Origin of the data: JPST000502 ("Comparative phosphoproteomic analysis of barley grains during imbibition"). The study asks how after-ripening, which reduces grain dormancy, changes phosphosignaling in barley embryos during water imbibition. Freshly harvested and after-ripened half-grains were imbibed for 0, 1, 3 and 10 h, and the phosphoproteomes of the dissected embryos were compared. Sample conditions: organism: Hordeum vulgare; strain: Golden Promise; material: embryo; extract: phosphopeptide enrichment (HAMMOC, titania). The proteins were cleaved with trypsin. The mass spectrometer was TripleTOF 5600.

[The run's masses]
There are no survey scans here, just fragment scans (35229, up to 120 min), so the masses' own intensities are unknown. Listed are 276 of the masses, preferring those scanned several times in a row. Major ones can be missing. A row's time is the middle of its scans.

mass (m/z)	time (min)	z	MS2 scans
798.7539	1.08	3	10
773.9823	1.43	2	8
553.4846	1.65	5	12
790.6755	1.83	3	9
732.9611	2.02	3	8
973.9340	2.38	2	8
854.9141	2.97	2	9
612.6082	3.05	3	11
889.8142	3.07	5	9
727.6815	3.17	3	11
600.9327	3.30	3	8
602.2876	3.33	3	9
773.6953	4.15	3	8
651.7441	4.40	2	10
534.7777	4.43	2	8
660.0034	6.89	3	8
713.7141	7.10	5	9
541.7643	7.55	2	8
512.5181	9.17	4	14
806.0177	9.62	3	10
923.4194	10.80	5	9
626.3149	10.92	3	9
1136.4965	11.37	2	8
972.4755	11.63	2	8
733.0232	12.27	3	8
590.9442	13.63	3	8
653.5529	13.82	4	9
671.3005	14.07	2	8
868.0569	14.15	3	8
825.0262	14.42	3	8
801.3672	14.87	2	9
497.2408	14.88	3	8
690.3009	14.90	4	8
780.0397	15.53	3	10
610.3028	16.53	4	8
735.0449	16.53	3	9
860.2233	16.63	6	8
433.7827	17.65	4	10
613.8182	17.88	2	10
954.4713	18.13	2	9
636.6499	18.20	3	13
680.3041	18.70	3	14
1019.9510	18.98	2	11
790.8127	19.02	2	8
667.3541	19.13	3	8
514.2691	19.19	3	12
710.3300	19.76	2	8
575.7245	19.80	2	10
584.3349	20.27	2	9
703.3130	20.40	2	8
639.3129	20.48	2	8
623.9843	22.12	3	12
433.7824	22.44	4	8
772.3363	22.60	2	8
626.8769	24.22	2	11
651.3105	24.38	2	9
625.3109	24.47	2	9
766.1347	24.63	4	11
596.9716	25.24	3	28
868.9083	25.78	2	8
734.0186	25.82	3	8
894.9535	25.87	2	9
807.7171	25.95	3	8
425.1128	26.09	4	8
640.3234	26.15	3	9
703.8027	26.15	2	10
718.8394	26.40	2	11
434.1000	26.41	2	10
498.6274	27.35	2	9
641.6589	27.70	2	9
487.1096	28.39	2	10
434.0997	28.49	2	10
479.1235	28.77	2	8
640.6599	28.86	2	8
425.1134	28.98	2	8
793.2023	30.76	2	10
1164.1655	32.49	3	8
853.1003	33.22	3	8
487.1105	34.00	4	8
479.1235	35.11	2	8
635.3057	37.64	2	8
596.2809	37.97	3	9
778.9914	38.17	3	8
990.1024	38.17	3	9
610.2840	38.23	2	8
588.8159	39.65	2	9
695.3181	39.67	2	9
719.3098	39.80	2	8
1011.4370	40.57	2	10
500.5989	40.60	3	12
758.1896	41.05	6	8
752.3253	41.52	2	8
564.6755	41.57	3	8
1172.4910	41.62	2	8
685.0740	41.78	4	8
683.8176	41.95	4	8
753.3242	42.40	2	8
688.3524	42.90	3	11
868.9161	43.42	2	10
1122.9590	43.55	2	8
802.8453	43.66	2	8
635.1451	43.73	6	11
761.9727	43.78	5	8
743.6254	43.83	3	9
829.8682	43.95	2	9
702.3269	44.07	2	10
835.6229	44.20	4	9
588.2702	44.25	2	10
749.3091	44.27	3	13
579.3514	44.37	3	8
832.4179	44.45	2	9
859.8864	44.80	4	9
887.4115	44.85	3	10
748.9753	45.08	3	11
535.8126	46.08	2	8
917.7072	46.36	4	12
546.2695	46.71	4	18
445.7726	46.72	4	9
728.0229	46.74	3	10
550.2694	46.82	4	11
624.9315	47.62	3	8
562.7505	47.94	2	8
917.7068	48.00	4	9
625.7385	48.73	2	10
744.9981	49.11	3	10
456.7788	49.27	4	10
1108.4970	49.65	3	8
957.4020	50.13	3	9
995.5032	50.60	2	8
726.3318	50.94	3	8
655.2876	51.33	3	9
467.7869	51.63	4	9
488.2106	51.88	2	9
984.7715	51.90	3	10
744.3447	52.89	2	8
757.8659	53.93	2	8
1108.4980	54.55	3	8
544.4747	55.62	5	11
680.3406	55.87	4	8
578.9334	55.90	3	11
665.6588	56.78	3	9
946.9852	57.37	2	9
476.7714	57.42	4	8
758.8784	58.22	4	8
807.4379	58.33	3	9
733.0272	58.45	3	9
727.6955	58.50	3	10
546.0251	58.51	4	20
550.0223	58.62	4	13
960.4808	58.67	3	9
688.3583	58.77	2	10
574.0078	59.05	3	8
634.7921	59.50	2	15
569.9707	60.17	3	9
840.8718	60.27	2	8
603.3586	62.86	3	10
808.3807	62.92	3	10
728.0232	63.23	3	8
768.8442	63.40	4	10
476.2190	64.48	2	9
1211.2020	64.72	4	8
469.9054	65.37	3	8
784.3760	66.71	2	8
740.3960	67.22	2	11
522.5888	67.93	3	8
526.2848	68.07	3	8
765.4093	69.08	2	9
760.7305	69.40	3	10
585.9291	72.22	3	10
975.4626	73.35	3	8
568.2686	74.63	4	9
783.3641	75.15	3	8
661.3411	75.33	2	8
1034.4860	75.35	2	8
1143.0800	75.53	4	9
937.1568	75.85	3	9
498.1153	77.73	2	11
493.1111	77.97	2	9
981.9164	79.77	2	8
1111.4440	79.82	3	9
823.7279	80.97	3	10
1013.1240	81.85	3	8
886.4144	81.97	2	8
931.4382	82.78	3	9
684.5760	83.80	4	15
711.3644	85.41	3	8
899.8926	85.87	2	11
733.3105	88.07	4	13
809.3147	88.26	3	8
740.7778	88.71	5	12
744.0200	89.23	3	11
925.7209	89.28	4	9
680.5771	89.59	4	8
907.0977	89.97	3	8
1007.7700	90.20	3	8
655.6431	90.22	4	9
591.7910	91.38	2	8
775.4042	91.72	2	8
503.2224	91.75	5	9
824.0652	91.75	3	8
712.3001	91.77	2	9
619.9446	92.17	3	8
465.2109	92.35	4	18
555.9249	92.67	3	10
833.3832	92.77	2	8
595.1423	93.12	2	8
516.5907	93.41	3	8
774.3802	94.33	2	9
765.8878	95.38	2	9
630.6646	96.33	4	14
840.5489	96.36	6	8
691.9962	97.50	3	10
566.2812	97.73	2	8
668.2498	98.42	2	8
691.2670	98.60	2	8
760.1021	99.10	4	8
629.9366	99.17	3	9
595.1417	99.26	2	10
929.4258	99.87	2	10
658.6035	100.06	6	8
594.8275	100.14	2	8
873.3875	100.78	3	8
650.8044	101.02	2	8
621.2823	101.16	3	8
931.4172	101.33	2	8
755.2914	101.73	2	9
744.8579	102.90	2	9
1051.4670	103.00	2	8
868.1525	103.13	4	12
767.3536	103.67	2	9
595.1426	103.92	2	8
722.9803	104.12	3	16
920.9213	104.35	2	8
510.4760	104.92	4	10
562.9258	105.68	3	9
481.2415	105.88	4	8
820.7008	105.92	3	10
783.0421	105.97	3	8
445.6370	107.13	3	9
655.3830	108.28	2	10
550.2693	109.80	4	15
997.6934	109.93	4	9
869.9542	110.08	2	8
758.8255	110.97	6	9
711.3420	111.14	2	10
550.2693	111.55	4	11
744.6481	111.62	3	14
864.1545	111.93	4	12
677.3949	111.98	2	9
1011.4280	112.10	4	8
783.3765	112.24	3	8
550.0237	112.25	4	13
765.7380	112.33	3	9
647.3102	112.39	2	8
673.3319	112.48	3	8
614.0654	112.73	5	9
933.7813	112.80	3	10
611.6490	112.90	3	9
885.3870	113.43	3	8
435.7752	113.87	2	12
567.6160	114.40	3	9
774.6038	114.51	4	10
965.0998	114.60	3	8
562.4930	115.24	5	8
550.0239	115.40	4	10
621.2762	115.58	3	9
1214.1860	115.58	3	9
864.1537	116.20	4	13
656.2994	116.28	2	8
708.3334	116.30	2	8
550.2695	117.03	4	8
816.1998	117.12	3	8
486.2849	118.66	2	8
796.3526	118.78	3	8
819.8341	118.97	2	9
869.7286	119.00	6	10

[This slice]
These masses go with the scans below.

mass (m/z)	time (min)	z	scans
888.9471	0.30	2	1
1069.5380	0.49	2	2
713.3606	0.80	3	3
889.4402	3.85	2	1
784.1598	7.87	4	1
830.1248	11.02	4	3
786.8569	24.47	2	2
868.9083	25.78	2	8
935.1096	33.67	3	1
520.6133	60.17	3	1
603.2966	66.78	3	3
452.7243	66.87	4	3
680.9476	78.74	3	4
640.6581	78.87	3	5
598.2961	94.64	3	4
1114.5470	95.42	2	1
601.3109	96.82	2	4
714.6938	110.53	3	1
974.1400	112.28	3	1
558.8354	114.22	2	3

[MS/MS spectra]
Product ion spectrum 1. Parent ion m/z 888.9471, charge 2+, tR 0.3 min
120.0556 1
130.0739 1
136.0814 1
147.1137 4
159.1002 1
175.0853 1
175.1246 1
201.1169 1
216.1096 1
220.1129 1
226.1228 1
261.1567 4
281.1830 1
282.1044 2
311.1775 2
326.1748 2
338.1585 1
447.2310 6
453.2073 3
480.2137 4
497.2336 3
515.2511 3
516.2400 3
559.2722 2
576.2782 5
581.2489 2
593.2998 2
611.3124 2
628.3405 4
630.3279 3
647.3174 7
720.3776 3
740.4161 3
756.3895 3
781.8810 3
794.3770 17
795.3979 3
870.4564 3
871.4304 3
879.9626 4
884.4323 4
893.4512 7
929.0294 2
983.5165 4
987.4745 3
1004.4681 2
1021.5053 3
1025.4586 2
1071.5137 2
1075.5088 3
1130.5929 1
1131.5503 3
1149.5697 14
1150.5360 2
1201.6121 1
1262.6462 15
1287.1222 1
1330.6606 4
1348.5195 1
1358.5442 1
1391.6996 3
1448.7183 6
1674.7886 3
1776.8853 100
Best candidate: LTNGELQQVFAEWNK, confident
What each peak is: 147.1137 y1; 261.1567 y2; 311.1775 b3-H2O; 447.2310 y3; 497.2336 b5-H2O; 515.2511 b5; 576.2782 y4; 611.3124 b6-NH3; 628.3405 b6; 647.3174 y5; 756.3895 b7; 781.8810 y13(2+); 794.3770 y6; 884.4323 b8; 893.4512 y7; 983.5165 b9; 1004.4681 y8-NH3; 1021.5053 y8; 1130.5929 b10; 1131.5503 y9-H2O; 1149.5697 y9; 1201.6121 b11; 1262.6462 y10; 1330.6606 b12; 1391.6996 y11; 1448.7183 y12; 1776.8853 precursor

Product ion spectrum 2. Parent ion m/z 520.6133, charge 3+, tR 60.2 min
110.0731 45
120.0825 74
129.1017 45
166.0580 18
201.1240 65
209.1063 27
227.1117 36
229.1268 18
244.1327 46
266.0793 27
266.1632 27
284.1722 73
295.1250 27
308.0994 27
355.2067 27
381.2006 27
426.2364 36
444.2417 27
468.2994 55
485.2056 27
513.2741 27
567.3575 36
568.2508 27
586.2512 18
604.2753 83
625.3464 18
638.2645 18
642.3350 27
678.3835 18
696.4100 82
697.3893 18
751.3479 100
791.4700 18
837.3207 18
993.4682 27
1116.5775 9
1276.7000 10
Best candidate: KDSLC[Carbamidomethyl]FIEVIAHK, confident
What each peak is: 110.0731 H immonium; 120.0825 F immonium; 129.1017 y1-H2O; 201.1240 SL internal; 244.1327 b2; 266.1632 y2-H2O; 284.1722 y2; 355.2067 y3; 426.2364 b4-H2O; 444.2417 b4; 468.2994 y4; 567.3575 y5; 604.2753 b5; 678.3835 y6-H2O; 696.4100 y6; 751.3479 b6; 791.4700 y7-H2O; 993.4682 b8; 1116.5775 y9

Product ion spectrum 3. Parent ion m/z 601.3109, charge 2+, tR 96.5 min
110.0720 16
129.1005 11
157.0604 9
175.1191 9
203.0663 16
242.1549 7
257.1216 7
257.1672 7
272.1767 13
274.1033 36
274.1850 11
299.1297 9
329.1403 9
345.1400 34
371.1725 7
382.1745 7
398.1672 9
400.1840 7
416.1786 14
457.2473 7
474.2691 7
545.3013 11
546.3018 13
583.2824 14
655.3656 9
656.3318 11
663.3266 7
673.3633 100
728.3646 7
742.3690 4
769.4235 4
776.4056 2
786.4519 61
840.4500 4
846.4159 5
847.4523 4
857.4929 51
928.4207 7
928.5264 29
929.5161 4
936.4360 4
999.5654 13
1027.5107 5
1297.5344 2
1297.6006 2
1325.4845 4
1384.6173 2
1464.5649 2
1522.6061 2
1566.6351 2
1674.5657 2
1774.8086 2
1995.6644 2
Best candidate: SDAAAIQAAEVR, confident
What each peak is: 175.1191 y1; 203.0663 b2; 274.1033 b3; 274.1850 y2; 345.1400 b4; 398.1672 b5-H2O; 400.1840 QAAE internal; 416.1786 b5; 457.2473 y4-NH3; 474.2691 y4; 545.3013 y5; 656.3318 y6-NH3; 673.3633 y6; 728.3646 b8; 769.4235 y7-NH3; 786.4519 y7; 840.4500 y8-NH3; 857.4929 y8; 928.4207 b10; 928.5264 y9; 999.5654 y10; 1027.5107 b11

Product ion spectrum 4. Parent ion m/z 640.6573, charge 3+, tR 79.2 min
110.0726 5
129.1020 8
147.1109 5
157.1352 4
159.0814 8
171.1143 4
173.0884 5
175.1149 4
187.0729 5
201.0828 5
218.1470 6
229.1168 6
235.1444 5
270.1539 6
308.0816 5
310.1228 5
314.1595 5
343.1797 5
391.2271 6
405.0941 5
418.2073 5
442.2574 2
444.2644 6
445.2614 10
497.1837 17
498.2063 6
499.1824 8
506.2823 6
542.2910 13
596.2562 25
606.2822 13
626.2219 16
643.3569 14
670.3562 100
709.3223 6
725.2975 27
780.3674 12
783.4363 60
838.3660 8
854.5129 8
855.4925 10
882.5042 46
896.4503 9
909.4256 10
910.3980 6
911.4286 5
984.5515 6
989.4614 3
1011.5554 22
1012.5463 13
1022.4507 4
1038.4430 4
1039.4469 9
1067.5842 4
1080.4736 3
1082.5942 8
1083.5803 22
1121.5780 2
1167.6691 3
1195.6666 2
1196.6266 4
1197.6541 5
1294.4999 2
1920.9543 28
Best candidate: SSLRPEIVEALVC[Glutathione]AK, fairly confident
What each peak is: 129.1020 y1-H2O; 147.1109 y1; 218.1470 y2; 229.1168 VE internal; 444.2644 b4; 506.2823 b9(2+); 626.2219 y3; 670.3562 b6; 725.2975 y4; 783.4363 b7; 838.3660 y5; 854.5129 a8; 882.5042 b8; 909.4256 y6; 1011.5554 b9; 1038.4430 y7; 1082.5942 b10; 1167.6691 a11; 1195.6666 b11

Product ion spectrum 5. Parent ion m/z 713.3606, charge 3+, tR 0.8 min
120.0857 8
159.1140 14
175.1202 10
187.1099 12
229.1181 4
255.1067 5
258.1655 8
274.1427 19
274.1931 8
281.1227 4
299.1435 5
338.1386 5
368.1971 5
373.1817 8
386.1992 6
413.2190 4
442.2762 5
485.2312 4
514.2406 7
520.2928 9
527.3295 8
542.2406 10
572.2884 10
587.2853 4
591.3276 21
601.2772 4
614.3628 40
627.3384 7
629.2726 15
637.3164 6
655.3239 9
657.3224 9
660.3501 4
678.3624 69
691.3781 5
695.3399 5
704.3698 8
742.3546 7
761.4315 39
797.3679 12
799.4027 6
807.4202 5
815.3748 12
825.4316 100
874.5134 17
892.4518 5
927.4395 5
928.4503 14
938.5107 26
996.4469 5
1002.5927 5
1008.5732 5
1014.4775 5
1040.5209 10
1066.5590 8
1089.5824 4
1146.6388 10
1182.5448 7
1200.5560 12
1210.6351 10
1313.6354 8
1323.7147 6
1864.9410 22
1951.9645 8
Best candidate: SVSPGGSGWLGSQLFSAM[Oxidation]VVR, confident
What each peak is: 159.1140 a2; 175.1202 y1; 187.1099 b2; 274.1427 b3; 413.2190 y7(2+); 485.2312 b6; 520.2928 y4; 527.3295 y5-CH4SO; 542.2406 PGGSGW internal; 591.3276 y5; 614.3628 y6-CH4SO; 660.3501 y6-H2O; 678.3624 y6; 761.4315 y7-CH4SO; 797.3679 b9-H2O; 807.4202 y7-H2O; 815.3748 b9; 825.4316 y7; 874.5134 y8-CH4SO; 928.4503 b10; 938.5107 y8; 1066.5590 y9; 1182.5448 b13-H2O; 1200.5560 b13; 1210.6351 y11; 1313.6354 b14; 1323.7147 y12; 1864.9410 y18; 1951.9645 y19

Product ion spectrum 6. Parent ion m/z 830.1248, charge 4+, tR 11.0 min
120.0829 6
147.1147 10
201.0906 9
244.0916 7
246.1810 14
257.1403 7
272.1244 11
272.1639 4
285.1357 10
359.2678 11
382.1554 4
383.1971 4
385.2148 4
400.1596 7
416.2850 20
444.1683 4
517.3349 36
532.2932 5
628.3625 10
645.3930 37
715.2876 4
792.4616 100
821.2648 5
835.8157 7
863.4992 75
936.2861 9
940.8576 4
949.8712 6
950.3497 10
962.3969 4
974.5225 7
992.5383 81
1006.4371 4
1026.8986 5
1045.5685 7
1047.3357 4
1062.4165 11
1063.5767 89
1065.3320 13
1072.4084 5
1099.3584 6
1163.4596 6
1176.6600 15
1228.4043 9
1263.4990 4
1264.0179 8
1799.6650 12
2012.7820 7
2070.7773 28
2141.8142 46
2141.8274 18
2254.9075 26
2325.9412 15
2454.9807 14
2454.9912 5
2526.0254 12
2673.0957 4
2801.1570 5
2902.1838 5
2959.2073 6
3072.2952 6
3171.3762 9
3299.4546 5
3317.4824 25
Best candidate: HFDC[Glutathione]AADYKNEAEVGDALAEAFQTGLVK, fairly confident
What each peak is: 120.0829 F immonium; 147.1147 y1; 244.0916 NE internal; 246.1810 y2; 257.1403 a2; 272.1244 VGD internal; 285.1357 b2; 359.2678 y3; 382.1554 b3-H2O; 400.1596 b3; 416.2850 y4; 517.3349 y5; 532.2932 y10(2+); 628.3625 y6-NH3; 645.3930 y6; 792.4616 y7; 835.8157 b12(2+); 863.4992 y8; 940.8576 b14-H2O(2+); 949.8712 b14(2+); 974.5225 y9-H2O; 992.5383 y9; 1026.8986 b16-H2O(2+); 1045.5685 y10-H2O; 1047.3357 b7-H2O; 1062.4165 b17-H2O(2+); 1063.5767 y10; 1065.3320 b7; 1163.4596 b19(2+); 1176.6600 y11; 1228.4043 b8; 1263.4990 b21(2+); 1799.6650 b13; 2070.7773 b16; 2141.8142 b17; 2254.9075 b18; 2325.9412 b19; 2454.9807 b20; 2526.0254 b21; 2673.0957 b22; 2801.1570 b23; 2902.1838 b24; 2959.2073 b25; 3072.2952 b26; 3171.3762 b27; 3317.4824 precursor

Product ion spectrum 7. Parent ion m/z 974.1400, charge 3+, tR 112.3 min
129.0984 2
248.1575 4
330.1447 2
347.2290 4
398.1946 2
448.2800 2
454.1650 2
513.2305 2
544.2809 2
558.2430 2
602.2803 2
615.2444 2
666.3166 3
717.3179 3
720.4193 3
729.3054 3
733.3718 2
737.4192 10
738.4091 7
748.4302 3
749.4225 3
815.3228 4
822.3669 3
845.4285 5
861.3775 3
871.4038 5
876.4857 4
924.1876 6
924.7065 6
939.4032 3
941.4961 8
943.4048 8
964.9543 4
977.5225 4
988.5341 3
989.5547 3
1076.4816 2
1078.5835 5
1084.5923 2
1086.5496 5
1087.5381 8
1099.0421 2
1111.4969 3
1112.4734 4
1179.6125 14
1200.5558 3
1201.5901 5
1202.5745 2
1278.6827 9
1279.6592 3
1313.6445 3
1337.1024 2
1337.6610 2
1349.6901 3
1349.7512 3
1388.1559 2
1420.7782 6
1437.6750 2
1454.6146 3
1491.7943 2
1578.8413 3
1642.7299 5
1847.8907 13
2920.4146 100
Best candidate: RNTS[Phospho]FEKPSQSSAAAVTTTQSNVTVTK, leaning; alternatively RNT[Phospho]SFEKPSQSSAAAVTTTQSNVTVTK, doubtful
Positional isomers that this scan does not fully resolve.
What each peak is (best match): 248.1575 y2; 330.1447 QSN internal; 347.2290 y3; 448.2800 y4; 666.3166 b12-H3PO4(2+); 717.3179 b6-H3PO4; 748.4302 y7; 815.3228 b6; 845.4285 b7-H3PO4; 871.4038 b16(2+); 876.4857 y8; 941.4961 precursor-H3PO4(3+); 943.4048 b7; 977.5225 y9; 1078.5835 y10; 1179.6125 y11; 1278.6827 y12; 1349.7512 y13; 1420.7782 y14; 1491.7943 y15; 1578.8413 y16; 1642.7299 b15; 2920.4146 precursor

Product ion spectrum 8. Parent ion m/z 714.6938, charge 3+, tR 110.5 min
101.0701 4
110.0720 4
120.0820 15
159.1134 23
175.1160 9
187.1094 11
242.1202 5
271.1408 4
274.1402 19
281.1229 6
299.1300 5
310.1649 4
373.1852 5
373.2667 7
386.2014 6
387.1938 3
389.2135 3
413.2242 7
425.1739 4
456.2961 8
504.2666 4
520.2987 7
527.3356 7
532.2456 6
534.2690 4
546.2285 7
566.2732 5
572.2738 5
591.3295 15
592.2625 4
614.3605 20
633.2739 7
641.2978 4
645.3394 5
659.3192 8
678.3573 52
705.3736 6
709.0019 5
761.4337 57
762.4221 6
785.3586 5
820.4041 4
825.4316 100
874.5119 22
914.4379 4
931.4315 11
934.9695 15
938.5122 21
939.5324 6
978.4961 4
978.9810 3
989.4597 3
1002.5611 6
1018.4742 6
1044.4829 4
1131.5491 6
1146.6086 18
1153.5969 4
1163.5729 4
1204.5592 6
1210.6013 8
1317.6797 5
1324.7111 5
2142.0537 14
Relative to scan 5, this peptide measures about 4.00 Da heavier. The peaks in common include that scan's b3, y1, y4, y5, y6, y7, y7(2+) and y8. Shifted by that mass: that scan's b13 to 1204.5592.
Best candidate: SVSPGGSGW[Trp->Kynurenin]LGSQLFSAM[Oxidation]VVR, leaning
What each peak is: 101.0701 Q immonium; 120.0820 F immonium; 159.1134 a2; 175.1160 y1; 187.1094 b2; 274.1402 b3; 386.2014 LGSQ internal; 413.2242 y7(2+); 456.2961 y4-CH4SO; 520.2987 y4; 546.2285 PGGSGW[Trp->Kynurenin] internal; 572.2738 b7; 591.3295 y5; 614.3605 y6-CH4SO; 678.3573 y6; 761.4337 y7-CH4SO; 820.4041 y15-H2O(2+); 825.4316 y7; 874.5119 y8-CH4SO; 914.4379 b10-H2O; 934.9695 y18(2+); 938.5122 y8; 978.4961 y19(2+); 989.4597 b11; 1153.5969 y10; 1204.5592 b13; 1210.6013 y11; 2142.0537 precursor

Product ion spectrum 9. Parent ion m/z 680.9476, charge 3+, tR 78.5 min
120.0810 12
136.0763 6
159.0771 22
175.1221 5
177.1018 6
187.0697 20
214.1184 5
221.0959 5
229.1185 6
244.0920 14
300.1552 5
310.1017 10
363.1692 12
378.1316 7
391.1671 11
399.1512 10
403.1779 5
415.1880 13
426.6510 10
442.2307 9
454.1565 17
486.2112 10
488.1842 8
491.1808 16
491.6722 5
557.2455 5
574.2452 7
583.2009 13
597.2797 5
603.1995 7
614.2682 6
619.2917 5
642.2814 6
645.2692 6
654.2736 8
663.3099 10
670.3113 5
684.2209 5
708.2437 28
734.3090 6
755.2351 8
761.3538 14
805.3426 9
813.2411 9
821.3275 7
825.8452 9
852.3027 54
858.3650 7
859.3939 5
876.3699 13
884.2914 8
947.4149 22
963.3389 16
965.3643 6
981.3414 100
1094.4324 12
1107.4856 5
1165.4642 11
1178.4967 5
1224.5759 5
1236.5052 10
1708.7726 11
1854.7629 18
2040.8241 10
Best candidate: DAGFDDLAAALPADDC[Glutathione]R, fairly confident
What each peak is: 120.0810 F immonium; 159.0771 a2; 175.1221 y1; 187.0697 b2; 214.1184 AAA internal; 229.1185 DL internal; 244.0920 b3; 300.1552 DLA internal; 363.1692 a4; 378.1316 FDD internal; 391.1671 b4; 399.1512 PADD internal; 488.1842 b5-H2O; 491.1808 y6(2+); 583.2009 y2; 603.1995 b6-H2O; 645.2692 y10-H2O(2+); 654.2736 y10(2+); 734.3090 b7; 805.3426 b8; 813.2411 y4; 825.8452 y13(2+); 858.3650 b9-H2O; 876.3699 b9; 884.2914 y5; 947.4149 b10; 963.3389 y6-H2O; 981.3414 y6; 1094.4324 y7; 1165.4642 y8; 1236.5052 y9; 1854.7629 y15; 2040.8241 precursor

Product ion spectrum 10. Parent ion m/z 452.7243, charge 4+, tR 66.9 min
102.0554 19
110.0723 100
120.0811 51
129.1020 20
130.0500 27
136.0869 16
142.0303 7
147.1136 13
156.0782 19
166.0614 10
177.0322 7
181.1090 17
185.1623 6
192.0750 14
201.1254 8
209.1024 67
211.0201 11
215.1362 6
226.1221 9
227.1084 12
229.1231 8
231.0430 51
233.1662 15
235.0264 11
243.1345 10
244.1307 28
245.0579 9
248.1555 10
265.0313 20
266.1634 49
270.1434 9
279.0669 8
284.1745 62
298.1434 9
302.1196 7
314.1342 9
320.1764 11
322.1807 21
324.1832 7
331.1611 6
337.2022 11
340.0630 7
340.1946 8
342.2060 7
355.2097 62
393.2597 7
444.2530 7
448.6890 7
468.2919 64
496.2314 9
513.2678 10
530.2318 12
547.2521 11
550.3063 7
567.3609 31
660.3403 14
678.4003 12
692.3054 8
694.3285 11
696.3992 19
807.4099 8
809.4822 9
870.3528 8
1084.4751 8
Compared with scan 2, the neutral mass is about 248.05 Da heavier. Shared peaks include scan 2's b2, b4, y2, y3, y4, y5 and y6.
Best candidate: KDSLC[Glutathione]FIEVIAHK, tentative
What each peak is: 102.0554 E immonium; 110.0723 H immonium; 120.0811 F immonium; 129.1020 y1-H2O; 147.1136 y1; 181.1090 AH-CO internal; 201.1254 SL internal; 209.1024 AH internal; 226.1221 b2-H2O; 243.1345 IE internal; 244.1307 b2; 266.1634 y2-H2O; 284.1745 y2; 314.1342 b3-NH3; 331.1611 b3; 340.1946 y6-NH3(2+); 355.2097 y3; 444.2530 b4; 468.2919 y4; 567.3609 y5; 678.4003 y6-H2O; 696.3992 y6; 809.4822 y7

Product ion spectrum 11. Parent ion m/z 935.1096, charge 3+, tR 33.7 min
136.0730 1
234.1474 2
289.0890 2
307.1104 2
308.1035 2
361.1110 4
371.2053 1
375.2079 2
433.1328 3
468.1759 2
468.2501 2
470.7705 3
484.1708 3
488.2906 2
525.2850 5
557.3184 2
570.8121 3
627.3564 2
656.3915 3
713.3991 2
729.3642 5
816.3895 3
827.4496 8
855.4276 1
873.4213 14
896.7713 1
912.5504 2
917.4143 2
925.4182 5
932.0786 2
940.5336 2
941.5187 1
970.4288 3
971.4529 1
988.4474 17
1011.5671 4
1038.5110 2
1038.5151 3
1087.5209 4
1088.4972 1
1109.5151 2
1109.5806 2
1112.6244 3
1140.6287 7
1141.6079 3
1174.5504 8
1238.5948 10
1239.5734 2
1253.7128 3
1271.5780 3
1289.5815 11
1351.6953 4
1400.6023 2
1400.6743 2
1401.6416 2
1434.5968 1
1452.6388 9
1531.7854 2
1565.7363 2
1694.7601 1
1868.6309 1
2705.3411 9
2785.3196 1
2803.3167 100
Best candidate: RAFLS[Phospho]VGNLAELYDSVDGSGFGPHSK, confident
What each peak is: 136.0730 Y immonium; 234.1474 y2; 371.2053 y3; 375.2079 b3; 468.2501 y4; 470.7705 b9-H3PO4(2+); 488.2906 b4; 525.2850 y5; 557.3184 b5-H3PO4; 570.8121 b11-H3PO4(2+); 627.3564 b12-H3PO4(2+); 656.3915 b6-H3PO4; 713.3991 b7-H3PO4; 729.3642 y7; 816.3895 y8; 827.4496 b8-H3PO4; 855.4276 y9-H2O; 873.4213 y9; 925.4182 b8; 940.5336 b9-H3PO4; 970.4288 y10-H2O; 988.4474 y10; 1011.5671 b10-H3PO4; 1038.5151 b9; 1087.5209 y11; 1109.5151 y22-H3PO4(2+); 1140.6287 b11-H3PO4; 1174.5504 y12; 1238.5948 b11; 1253.7128 b12-H3PO4; 1271.5780 y13-H2O; 1289.5815 y13; 1351.6953 b12; 1452.6388 y14; 1531.7854 b14-H3PO4; 1565.7363 y15; 1694.7601 y16; 2803.3167 precursor

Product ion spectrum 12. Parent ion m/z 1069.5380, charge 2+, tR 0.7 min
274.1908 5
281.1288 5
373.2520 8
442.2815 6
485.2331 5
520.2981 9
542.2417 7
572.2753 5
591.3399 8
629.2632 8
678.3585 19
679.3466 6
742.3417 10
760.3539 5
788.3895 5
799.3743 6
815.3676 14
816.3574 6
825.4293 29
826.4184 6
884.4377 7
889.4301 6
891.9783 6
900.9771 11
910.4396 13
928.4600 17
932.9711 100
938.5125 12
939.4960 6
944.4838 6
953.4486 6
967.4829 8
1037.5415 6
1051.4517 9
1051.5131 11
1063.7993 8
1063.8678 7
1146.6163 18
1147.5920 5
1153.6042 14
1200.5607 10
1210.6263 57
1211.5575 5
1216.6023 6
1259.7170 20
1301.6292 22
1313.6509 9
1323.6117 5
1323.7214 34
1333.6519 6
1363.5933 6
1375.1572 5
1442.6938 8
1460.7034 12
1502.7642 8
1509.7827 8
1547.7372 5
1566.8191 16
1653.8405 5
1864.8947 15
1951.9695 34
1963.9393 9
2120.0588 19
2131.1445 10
Same neutral mass as scan 5, at another charge and at about the same time. The peaks in common include that scan's y4, y5, y6, y7, y8, y11, y12 and y19.
Best candidate: SVSPGGSGWLGSQLFSAM[Oxidation]VVR, confident
What each peak is: 274.1908 y2; 373.2520 y3; 485.2331 b6; 520.2981 y4; 572.2753 b7; 591.3399 y5; 678.3585 y6; 815.3676 b9; 825.4293 y7; 884.4377 y17(2+); 900.9771 y18-CH4SO(2+); 910.4396 b10-H2O; 928.4600 b10; 932.9711 y18(2+); 938.5125 y8; 967.4829 y19-H2O(2+); 1037.5415 precursor-CH4SO(2+); 1153.6042 y10; 1200.5607 b13; 1210.6263 y11; 1259.7170 y12-CH4SO; 1313.6509 b14; 1323.7214 y12; 1442.6938 b15-H2O; 1460.7034 b15; 1509.7827 y13; 1547.7372 b16; 1566.8191 y14; 1653.8405 y15; 1864.8947 b19; 1951.9695 y19; 1963.9393 b20

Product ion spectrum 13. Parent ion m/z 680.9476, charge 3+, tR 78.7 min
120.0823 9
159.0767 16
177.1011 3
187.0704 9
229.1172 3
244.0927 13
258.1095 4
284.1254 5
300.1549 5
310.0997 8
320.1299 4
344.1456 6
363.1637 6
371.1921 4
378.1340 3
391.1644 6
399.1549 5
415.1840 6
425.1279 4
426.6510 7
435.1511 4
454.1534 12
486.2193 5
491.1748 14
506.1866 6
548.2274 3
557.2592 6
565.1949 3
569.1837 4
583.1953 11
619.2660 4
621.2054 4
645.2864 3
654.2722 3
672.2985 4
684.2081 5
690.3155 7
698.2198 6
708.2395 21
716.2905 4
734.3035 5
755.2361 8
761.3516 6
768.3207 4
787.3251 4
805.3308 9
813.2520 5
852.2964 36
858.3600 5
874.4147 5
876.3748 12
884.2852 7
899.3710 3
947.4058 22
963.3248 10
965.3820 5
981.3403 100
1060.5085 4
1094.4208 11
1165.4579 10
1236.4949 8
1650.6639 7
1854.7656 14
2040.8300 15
The same precursor as scan 9 and at about the same time. The peaks in common include scan 9's y5, y6, y6(2+), y7, y8, y9, y10(2+) and y15.
Best candidate: DAGFDDLAAALPADDC[Glutathione]R, fairly confident
What each peak is: 120.0823 F immonium; 159.0767 a2; 187.0704 b2; 229.1172 DL internal; 244.0927 b3; 284.1254 PAD internal; 300.1549 DLA internal; 344.1456 DDL internal; 363.1637 a4; 371.1921 DLAA internal; 391.1644 b4; 415.1840 DDLA internal; 435.1511 GFDD internal; 491.1748 y6(2+); 506.1866 b5; 583.1953 y2; 621.2054 b6; 654.2722 y10(2+); 698.2198 y3; 716.2905 b7-H2O; 734.3035 b7; 768.3207 y12(2+); 787.3251 b8-H2O; 805.3308 b8; 813.2520 y4; 858.3600 b9-H2O; 876.3748 b9; 884.2852 y5; 899.3710 y14(2+); 947.4058 b10; 963.3248 y6-H2O; 981.3403 y6; 1060.5085 b11; 1094.4208 y7; 1165.4579 y8; 1236.4949 y9; 1650.6639 y13; 1854.7656 y15; 2040.8300 precursor

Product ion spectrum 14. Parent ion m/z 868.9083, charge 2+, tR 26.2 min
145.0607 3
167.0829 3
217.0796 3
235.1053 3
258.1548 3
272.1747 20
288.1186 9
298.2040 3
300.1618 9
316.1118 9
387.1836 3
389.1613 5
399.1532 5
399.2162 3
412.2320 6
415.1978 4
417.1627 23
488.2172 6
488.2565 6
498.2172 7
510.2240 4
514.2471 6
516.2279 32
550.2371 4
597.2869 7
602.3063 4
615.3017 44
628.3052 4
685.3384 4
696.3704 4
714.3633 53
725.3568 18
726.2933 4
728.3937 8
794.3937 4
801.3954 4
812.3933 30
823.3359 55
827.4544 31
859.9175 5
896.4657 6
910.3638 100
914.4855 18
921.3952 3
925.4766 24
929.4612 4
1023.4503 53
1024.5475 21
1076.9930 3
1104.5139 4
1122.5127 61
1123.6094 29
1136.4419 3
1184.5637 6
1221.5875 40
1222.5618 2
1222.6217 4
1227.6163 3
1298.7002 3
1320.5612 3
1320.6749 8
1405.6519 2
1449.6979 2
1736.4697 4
Best candidate: TDAEVVVISPSEAS[Phospho]PR, fairly confident
What each peak is: 217.0796 b2; 272.1747 y2; 288.1186 b3; 316.1118 DAE internal; 399.1532 b4-H2O; 412.2320 y4-H3PO4; 417.1627 b4; 498.2172 b5-H2O; 516.2279 b5; 597.2869 b6-H2O; 615.3017 b6; 628.3052 y6-H3PO4; 714.3633 b7; 725.3568 y13(2+); 726.2933 y6; 812.3933 y8-H3PO4; 823.3359 y7; 827.4544 b8; 859.9175 precursor-H2O(2+); 896.4657 b9-H2O; 910.3638 y8; 914.4855 b9; 925.4766 y9-H3PO4; 1023.4503 y9; 1024.5475 y10-H3PO4; 1104.5139 y10-H2O; 1122.5127 y10; 1123.6094 y11-H3PO4; 1221.5875 y11; 1227.6163 b12; 1320.6749 y12; 1449.6979 y13

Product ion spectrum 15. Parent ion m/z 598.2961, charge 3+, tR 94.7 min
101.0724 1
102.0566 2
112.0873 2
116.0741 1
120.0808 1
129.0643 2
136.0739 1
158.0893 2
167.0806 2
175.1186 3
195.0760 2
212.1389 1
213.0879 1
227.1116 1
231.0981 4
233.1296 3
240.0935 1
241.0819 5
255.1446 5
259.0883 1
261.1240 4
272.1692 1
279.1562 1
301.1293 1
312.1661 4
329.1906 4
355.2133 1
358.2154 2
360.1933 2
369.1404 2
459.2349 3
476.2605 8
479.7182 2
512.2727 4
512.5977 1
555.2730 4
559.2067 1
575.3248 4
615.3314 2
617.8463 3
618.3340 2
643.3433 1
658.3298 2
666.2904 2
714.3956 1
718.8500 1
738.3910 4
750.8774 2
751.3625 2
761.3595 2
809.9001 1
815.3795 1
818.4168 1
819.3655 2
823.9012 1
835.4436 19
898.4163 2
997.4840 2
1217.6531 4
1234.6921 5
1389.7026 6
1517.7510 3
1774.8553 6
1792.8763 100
Best candidate: unassigned

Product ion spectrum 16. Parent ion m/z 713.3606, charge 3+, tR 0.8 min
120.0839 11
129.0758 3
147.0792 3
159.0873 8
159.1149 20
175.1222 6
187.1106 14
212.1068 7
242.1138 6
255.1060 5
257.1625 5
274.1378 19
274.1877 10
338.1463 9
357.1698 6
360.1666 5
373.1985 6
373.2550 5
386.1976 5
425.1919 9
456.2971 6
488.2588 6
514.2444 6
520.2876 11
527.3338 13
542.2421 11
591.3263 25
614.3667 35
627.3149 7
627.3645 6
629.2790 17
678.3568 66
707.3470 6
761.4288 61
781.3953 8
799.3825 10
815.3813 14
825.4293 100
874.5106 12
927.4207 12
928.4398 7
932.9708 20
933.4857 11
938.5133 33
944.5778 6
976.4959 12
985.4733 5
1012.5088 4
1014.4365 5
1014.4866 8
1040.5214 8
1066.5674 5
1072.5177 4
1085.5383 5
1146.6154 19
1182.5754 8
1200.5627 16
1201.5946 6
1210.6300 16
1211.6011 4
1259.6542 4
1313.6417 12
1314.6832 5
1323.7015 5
Same precursor as scan 5 and at about the same time. Recurring here: that scan's y4, y5, y6, y7, y8, y9, y11 and y12.
Best candidate: SVSPGGSGWLGSQLFSAM[Oxidation]VVR, confident
What each peak is: 159.1149 a2; 175.1222 y1; 187.1106 b2; 242.1138 SPG internal; 257.1625 y2-NH3; 274.1378 b3; 274.1877 y2; 373.2550 y3; 520.2876 y4; 591.3263 y5; 629.2790 b8; 678.3568 y6; 707.3470 precursor-H2O(3+); 761.4288 y7-CH4SO; 815.3813 b9; 825.4293 y7; 874.5106 y8-CH4SO; 928.4398 b10; 932.9708 y18(2+); 938.5133 y8; 976.4959 y19(2+); 985.4733 b11; 1066.5674 y9; 1072.5177 b12; 1182.5754 b13-H2O; 1200.5627 b13; 1210.6300 y11; 1313.6417 b14; 1323.7015 y12

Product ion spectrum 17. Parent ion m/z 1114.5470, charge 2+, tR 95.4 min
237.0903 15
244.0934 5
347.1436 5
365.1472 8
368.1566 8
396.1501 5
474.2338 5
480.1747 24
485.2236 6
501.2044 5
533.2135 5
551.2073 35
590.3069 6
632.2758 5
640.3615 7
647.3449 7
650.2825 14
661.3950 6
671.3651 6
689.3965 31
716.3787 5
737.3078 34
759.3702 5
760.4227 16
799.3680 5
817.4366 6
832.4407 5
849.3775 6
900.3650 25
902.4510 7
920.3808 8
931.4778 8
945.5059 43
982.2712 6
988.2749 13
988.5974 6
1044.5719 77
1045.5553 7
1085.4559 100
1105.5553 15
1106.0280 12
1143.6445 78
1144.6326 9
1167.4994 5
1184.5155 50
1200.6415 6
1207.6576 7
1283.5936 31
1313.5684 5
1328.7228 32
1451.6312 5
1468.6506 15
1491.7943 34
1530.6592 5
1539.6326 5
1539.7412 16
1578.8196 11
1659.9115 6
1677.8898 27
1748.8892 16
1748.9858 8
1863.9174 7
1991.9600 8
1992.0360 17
Best candidate: IVTEFVAGQVVGQYSVADQAM[Oxidation], confident
What each peak is: 237.0903 y2; 244.0934 DQ internal; 365.1472 y3; 480.1747 y4; 551.2073 y5; 590.3069 b5; 632.2758 y6-H2O; 650.2825 y6; 661.3950 a6; 671.3651 b6-H2O; 689.3965 b6; 737.3078 y7; 760.4227 b7; 817.4366 b8; 900.3650 y8; 945.5059 b9; 1044.5719 b10; 1085.4559 y10; 1105.5553 precursor-H2O(2+); 1106.0280 precursor-NH3(2+); 1143.6445 b11; 1167.4994 y11-NH3; 1184.5155 y11; 1200.6415 b12; 1283.5936 y12; 1328.7228 b13; 1451.6312 y14-NH3; 1468.6506 y14; 1491.7943 b14; 1539.7412 y15; 1578.8196 b15; 1677.8898 b16; 1748.8892 b17; 1863.9174 b18; 1992.0360 b19

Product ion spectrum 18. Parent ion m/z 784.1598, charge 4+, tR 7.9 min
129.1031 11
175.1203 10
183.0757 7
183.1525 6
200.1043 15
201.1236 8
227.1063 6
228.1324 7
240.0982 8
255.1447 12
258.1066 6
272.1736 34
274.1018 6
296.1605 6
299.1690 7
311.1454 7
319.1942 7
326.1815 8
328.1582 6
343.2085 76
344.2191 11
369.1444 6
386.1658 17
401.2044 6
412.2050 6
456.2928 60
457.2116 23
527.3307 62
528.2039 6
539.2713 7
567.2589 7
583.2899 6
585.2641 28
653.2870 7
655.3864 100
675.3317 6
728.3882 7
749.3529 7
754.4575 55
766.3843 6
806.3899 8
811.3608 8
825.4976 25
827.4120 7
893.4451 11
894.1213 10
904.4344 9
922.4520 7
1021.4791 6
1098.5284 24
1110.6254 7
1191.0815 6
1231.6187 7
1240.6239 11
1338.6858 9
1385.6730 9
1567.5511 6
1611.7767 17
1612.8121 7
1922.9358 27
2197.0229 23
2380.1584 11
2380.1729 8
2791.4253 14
Best candidate: AQQEQPEPIQYGHVFAVTGDLAVQAIAPR, confident
What each peak is: 175.1203 y1; 183.0757 b2-NH3; 200.1043 b2; 201.1236 VT internal; 228.1324 VQ internal; 240.0982 QE-H2O internal; 255.1447 y2-NH3; 258.1066 QE internal; 272.1736 y2; 274.1018 TGD internal; 299.1690 AVQ internal; 326.1815 y3-NH3; 328.1582 b3; 343.2085 y3; 386.1658 QQE internal; 456.2928 y4; 457.2116 b4; 527.3307 y5; 567.2589 b5-H2O; 585.2641 b5; 655.3864 y6; 754.4575 y7; 811.3608 b7; 825.4976 y8; 1021.4791 b9; 1098.5284 b20(2+); 1110.6254 y11; 1231.6187 b23-NH3(2+); 1922.9358 b17; 2380.1584 b22; 2791.4253 b26

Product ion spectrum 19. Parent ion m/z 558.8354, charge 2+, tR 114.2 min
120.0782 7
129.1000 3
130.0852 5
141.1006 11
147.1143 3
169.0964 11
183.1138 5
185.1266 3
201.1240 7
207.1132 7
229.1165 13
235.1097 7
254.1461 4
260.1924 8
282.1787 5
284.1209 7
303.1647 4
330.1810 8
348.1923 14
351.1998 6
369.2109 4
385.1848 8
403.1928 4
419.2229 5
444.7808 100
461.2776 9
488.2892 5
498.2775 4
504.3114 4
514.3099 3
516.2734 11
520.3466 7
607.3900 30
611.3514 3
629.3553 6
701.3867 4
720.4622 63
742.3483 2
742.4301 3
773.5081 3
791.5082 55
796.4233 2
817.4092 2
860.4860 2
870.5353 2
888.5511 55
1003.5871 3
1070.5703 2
Best candidate: LDPAISFLLK, confident
What each peak is: 120.0782 F immonium; 130.0852 y1-NH3; 141.1006 PA-CO internal; 147.1143 y1; 169.0964 PA internal; 185.1266 AI internal; 201.1240 a2; 229.1165 b2; 260.1924 y2; 282.1787 PAI internal; 284.1209 DPA internal; 330.1810 ISF-H2O internal; 348.1923 ISF internal; 369.2109 PAIS internal; 444.7808 y8(2+); 461.2776 ISFL internal; 520.3466 y4; 607.3900 y5; 720.4622 y6; 791.5082 y7; 870.5353 y8-H2O; 888.5511 y8; 1003.5871 y9

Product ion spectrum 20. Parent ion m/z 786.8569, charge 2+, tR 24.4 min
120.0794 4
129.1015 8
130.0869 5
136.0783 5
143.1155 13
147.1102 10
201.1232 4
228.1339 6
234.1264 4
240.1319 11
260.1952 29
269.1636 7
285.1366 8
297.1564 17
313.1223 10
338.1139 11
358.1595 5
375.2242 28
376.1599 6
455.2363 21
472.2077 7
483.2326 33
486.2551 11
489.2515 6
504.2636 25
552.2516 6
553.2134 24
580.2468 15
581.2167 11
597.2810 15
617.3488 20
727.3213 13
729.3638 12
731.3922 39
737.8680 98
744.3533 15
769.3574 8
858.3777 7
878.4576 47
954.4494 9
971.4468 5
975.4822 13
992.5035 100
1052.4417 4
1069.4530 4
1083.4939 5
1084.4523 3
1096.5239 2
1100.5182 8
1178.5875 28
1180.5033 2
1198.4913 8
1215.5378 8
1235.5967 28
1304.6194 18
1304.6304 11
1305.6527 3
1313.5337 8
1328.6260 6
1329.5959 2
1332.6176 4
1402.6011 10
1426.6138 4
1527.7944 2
Best candidate: GIS[Phospho]GWNFNLEDLK, confident
What each peak is: 120.0794 F immonium; 129.1015 y1-H2O; 130.0869 y1-NH3; 143.1155 a2; 147.1102 y1; 228.1339 NL internal; 240.1319 b3-H3PO4; 260.1952 y2; 297.1564 b4-H3PO4; 338.1139 b3; 358.1595 LED internal; 375.2242 y3; 376.1599 NFN internal; 483.2326 b5-H3PO4; 486.2551 y4-H2O; 504.2636 y4; 553.2134 a5; 581.2167 b5; 597.2810 b6-H3PO4; 617.3488 y5; 731.3922 y6; 737.8680 precursor-H3PO4(2+); 744.3533 b7-H3PO4; 858.3777 b8-H3PO4; 878.4576 y7; 975.4822 y8-NH3; 992.5035 y8; 1052.4417 b9-NH3; 1069.4530 b9; 1100.5182 b10-H3PO4; 1178.5875 y9; 1180.5033 b10-H2O; 1198.4913 b10; 1215.5378 b11-H3PO4; 1235.5967 y10; 1304.6304 y11-H3PO4; 1313.5337 b11; 1328.6260 b12-H3PO4; 1402.6011 y11; 1426.6138 b12

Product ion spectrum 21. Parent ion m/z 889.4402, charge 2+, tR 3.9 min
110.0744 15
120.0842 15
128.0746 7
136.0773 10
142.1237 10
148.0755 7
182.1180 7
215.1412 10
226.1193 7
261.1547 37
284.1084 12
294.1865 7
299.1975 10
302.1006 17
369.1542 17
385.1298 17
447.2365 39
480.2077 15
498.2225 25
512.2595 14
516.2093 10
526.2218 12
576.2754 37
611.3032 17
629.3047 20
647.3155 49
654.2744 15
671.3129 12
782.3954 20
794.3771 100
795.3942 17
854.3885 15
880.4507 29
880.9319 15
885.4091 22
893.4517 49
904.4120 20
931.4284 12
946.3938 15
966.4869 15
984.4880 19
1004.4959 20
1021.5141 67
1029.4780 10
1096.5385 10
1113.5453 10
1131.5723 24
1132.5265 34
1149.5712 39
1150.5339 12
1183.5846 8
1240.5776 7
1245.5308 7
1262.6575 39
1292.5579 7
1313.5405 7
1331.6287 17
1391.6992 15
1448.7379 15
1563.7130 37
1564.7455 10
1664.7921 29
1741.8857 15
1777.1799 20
Compared with scan 1, the neutral mass is about 0.99 Da heavier. Recurring here: that scan's y5, y6, y7, y8, y9, y10, y11 and y12. Moved by the same mass: scan 1's b9 to 984.4880, b10 to 1131.5723, b12 to 1331.6287.
Best candidate: LTN[Deamidated]GELQQVFAEWNK, confident
What each peak is: 215.1412 b2; 261.1547 y2; 302.1006 N[Deamidated]GE internal; 447.2365 y3; 498.2225 b5-H2O; 576.2754 y4; 611.3032 b6-H2O; 629.3047 b6; 647.3155 y5; 794.3771 y6; 880.4507 precursor-H2O(2+); 880.9319 precursor-NH3(2+); 893.4517 y7; 966.4869 b9-H2O; 984.4880 b9; 1004.4959 y8-NH3; 1021.5141 y8; 1113.5453 b10-H2O; 1131.5723 b10; 1132.5265 y9-NH3; 1149.5712 y9; 1262.6575 y10; 1331.6287 b12; 1391.6992 y11; 1448.7379 y12; 1563.7130 y13; 1664.7921 y14

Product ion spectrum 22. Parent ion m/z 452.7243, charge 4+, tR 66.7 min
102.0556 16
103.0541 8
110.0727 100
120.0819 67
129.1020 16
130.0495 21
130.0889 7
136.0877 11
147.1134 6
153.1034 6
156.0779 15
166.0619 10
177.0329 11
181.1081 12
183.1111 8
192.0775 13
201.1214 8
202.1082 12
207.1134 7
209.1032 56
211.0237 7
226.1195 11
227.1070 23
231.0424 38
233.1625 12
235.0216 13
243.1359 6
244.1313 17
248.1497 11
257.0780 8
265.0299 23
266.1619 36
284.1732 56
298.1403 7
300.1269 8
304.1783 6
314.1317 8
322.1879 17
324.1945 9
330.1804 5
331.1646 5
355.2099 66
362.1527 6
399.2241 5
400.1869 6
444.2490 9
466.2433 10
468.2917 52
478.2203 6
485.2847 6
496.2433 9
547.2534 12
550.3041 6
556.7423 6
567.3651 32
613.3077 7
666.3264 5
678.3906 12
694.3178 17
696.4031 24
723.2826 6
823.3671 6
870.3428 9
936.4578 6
Best candidate: no confident match

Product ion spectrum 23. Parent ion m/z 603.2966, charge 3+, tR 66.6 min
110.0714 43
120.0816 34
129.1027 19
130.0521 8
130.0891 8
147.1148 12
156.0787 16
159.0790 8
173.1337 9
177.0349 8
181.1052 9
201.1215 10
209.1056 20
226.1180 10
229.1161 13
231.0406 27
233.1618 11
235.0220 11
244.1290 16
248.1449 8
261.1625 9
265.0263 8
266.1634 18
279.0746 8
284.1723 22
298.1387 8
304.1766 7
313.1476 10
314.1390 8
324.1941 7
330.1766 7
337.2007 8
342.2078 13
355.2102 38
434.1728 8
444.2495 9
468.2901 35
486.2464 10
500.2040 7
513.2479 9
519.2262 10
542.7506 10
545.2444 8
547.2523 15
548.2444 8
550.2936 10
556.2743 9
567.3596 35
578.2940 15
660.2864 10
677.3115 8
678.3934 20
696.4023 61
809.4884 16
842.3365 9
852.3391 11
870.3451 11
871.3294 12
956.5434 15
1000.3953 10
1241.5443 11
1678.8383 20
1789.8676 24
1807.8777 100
Compared with scan 2, this peptide measures about 248.05 Da heavier. The peaks in common include scan 2's b2, b4, y2, y3, y4, y5 and y6. Shifted by that mass: scan 2's b5 to 852.3391.
Best candidate: KDSLC[Glutathione]FIEVIAHK, fairly confident
What each peak is: 110.0714 H immonium; 120.0816 F immonium; 129.1027 y1-H2O; 147.1148 y1; 226.1180 b2-H2O; 244.1290 b2; 266.1634 y2-H2O; 284.1723 y2; 313.1476 b3-H2O; 314.1390 b3-NH3; 337.2007 y3-H2O; 355.2102 y3; 444.2495 b4; 468.2901 y4; 500.2040 b6(2+); 567.3596 y5; 678.3934 y6-H2O; 696.4023 y6; 809.4884 y7; 852.3391 b5; 956.5434 y8; 1807.8777 precursor

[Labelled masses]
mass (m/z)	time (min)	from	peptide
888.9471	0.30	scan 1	LTNGELQQVFAEWNK
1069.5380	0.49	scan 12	SVSPGGSGWLGSQLFSAM[Oxidation]VVR
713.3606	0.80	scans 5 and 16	SVSPGGSGWLGSQLFSAM[Oxidation]VVR
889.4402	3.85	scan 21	LTN[Deamidated]GELQQVFAEWNK
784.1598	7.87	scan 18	AQQEQPEPIQYGHVFAVTGDLAVQAIAPR
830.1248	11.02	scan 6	HFDC[Glutathione]AADYKNEAEVGDALAEAFQTGLVK
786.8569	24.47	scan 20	GIS[Phospho]GWNFNLEDLK
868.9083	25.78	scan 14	TDAEVVVISPSEAS[Phospho]PR
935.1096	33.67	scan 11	RAFLS[Phospho]VGNLAELYDSVDGSGFGPHSK
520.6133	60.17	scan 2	KDSLC[Carbamidomethyl]FIEVIAHK
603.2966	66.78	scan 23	KDSLC[Glutathione]FIEVIAHK
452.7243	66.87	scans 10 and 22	KDSLC[Glutathione]FIEVIAHK (uncertain)
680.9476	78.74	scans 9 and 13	DAGFDDLAAALPADDC[Glutathione]R
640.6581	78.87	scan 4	SSLRPEIVEALVC[Glutathione]AK
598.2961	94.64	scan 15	unlabelled
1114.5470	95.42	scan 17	IVTEFVAGQVVGQYSVADQAM[Oxidation]
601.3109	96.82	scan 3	SDAAAIQAAEVR
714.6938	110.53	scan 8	SVSPGGSGW[Trp->Kynurenin]LGSQLFSAM[Oxidation]VVR (uncertain)
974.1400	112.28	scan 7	RNTS[Phospho]FEKPSQSSAAAVTTTQSNVTVTK (site uncertain)
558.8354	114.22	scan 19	LDPAISFLLK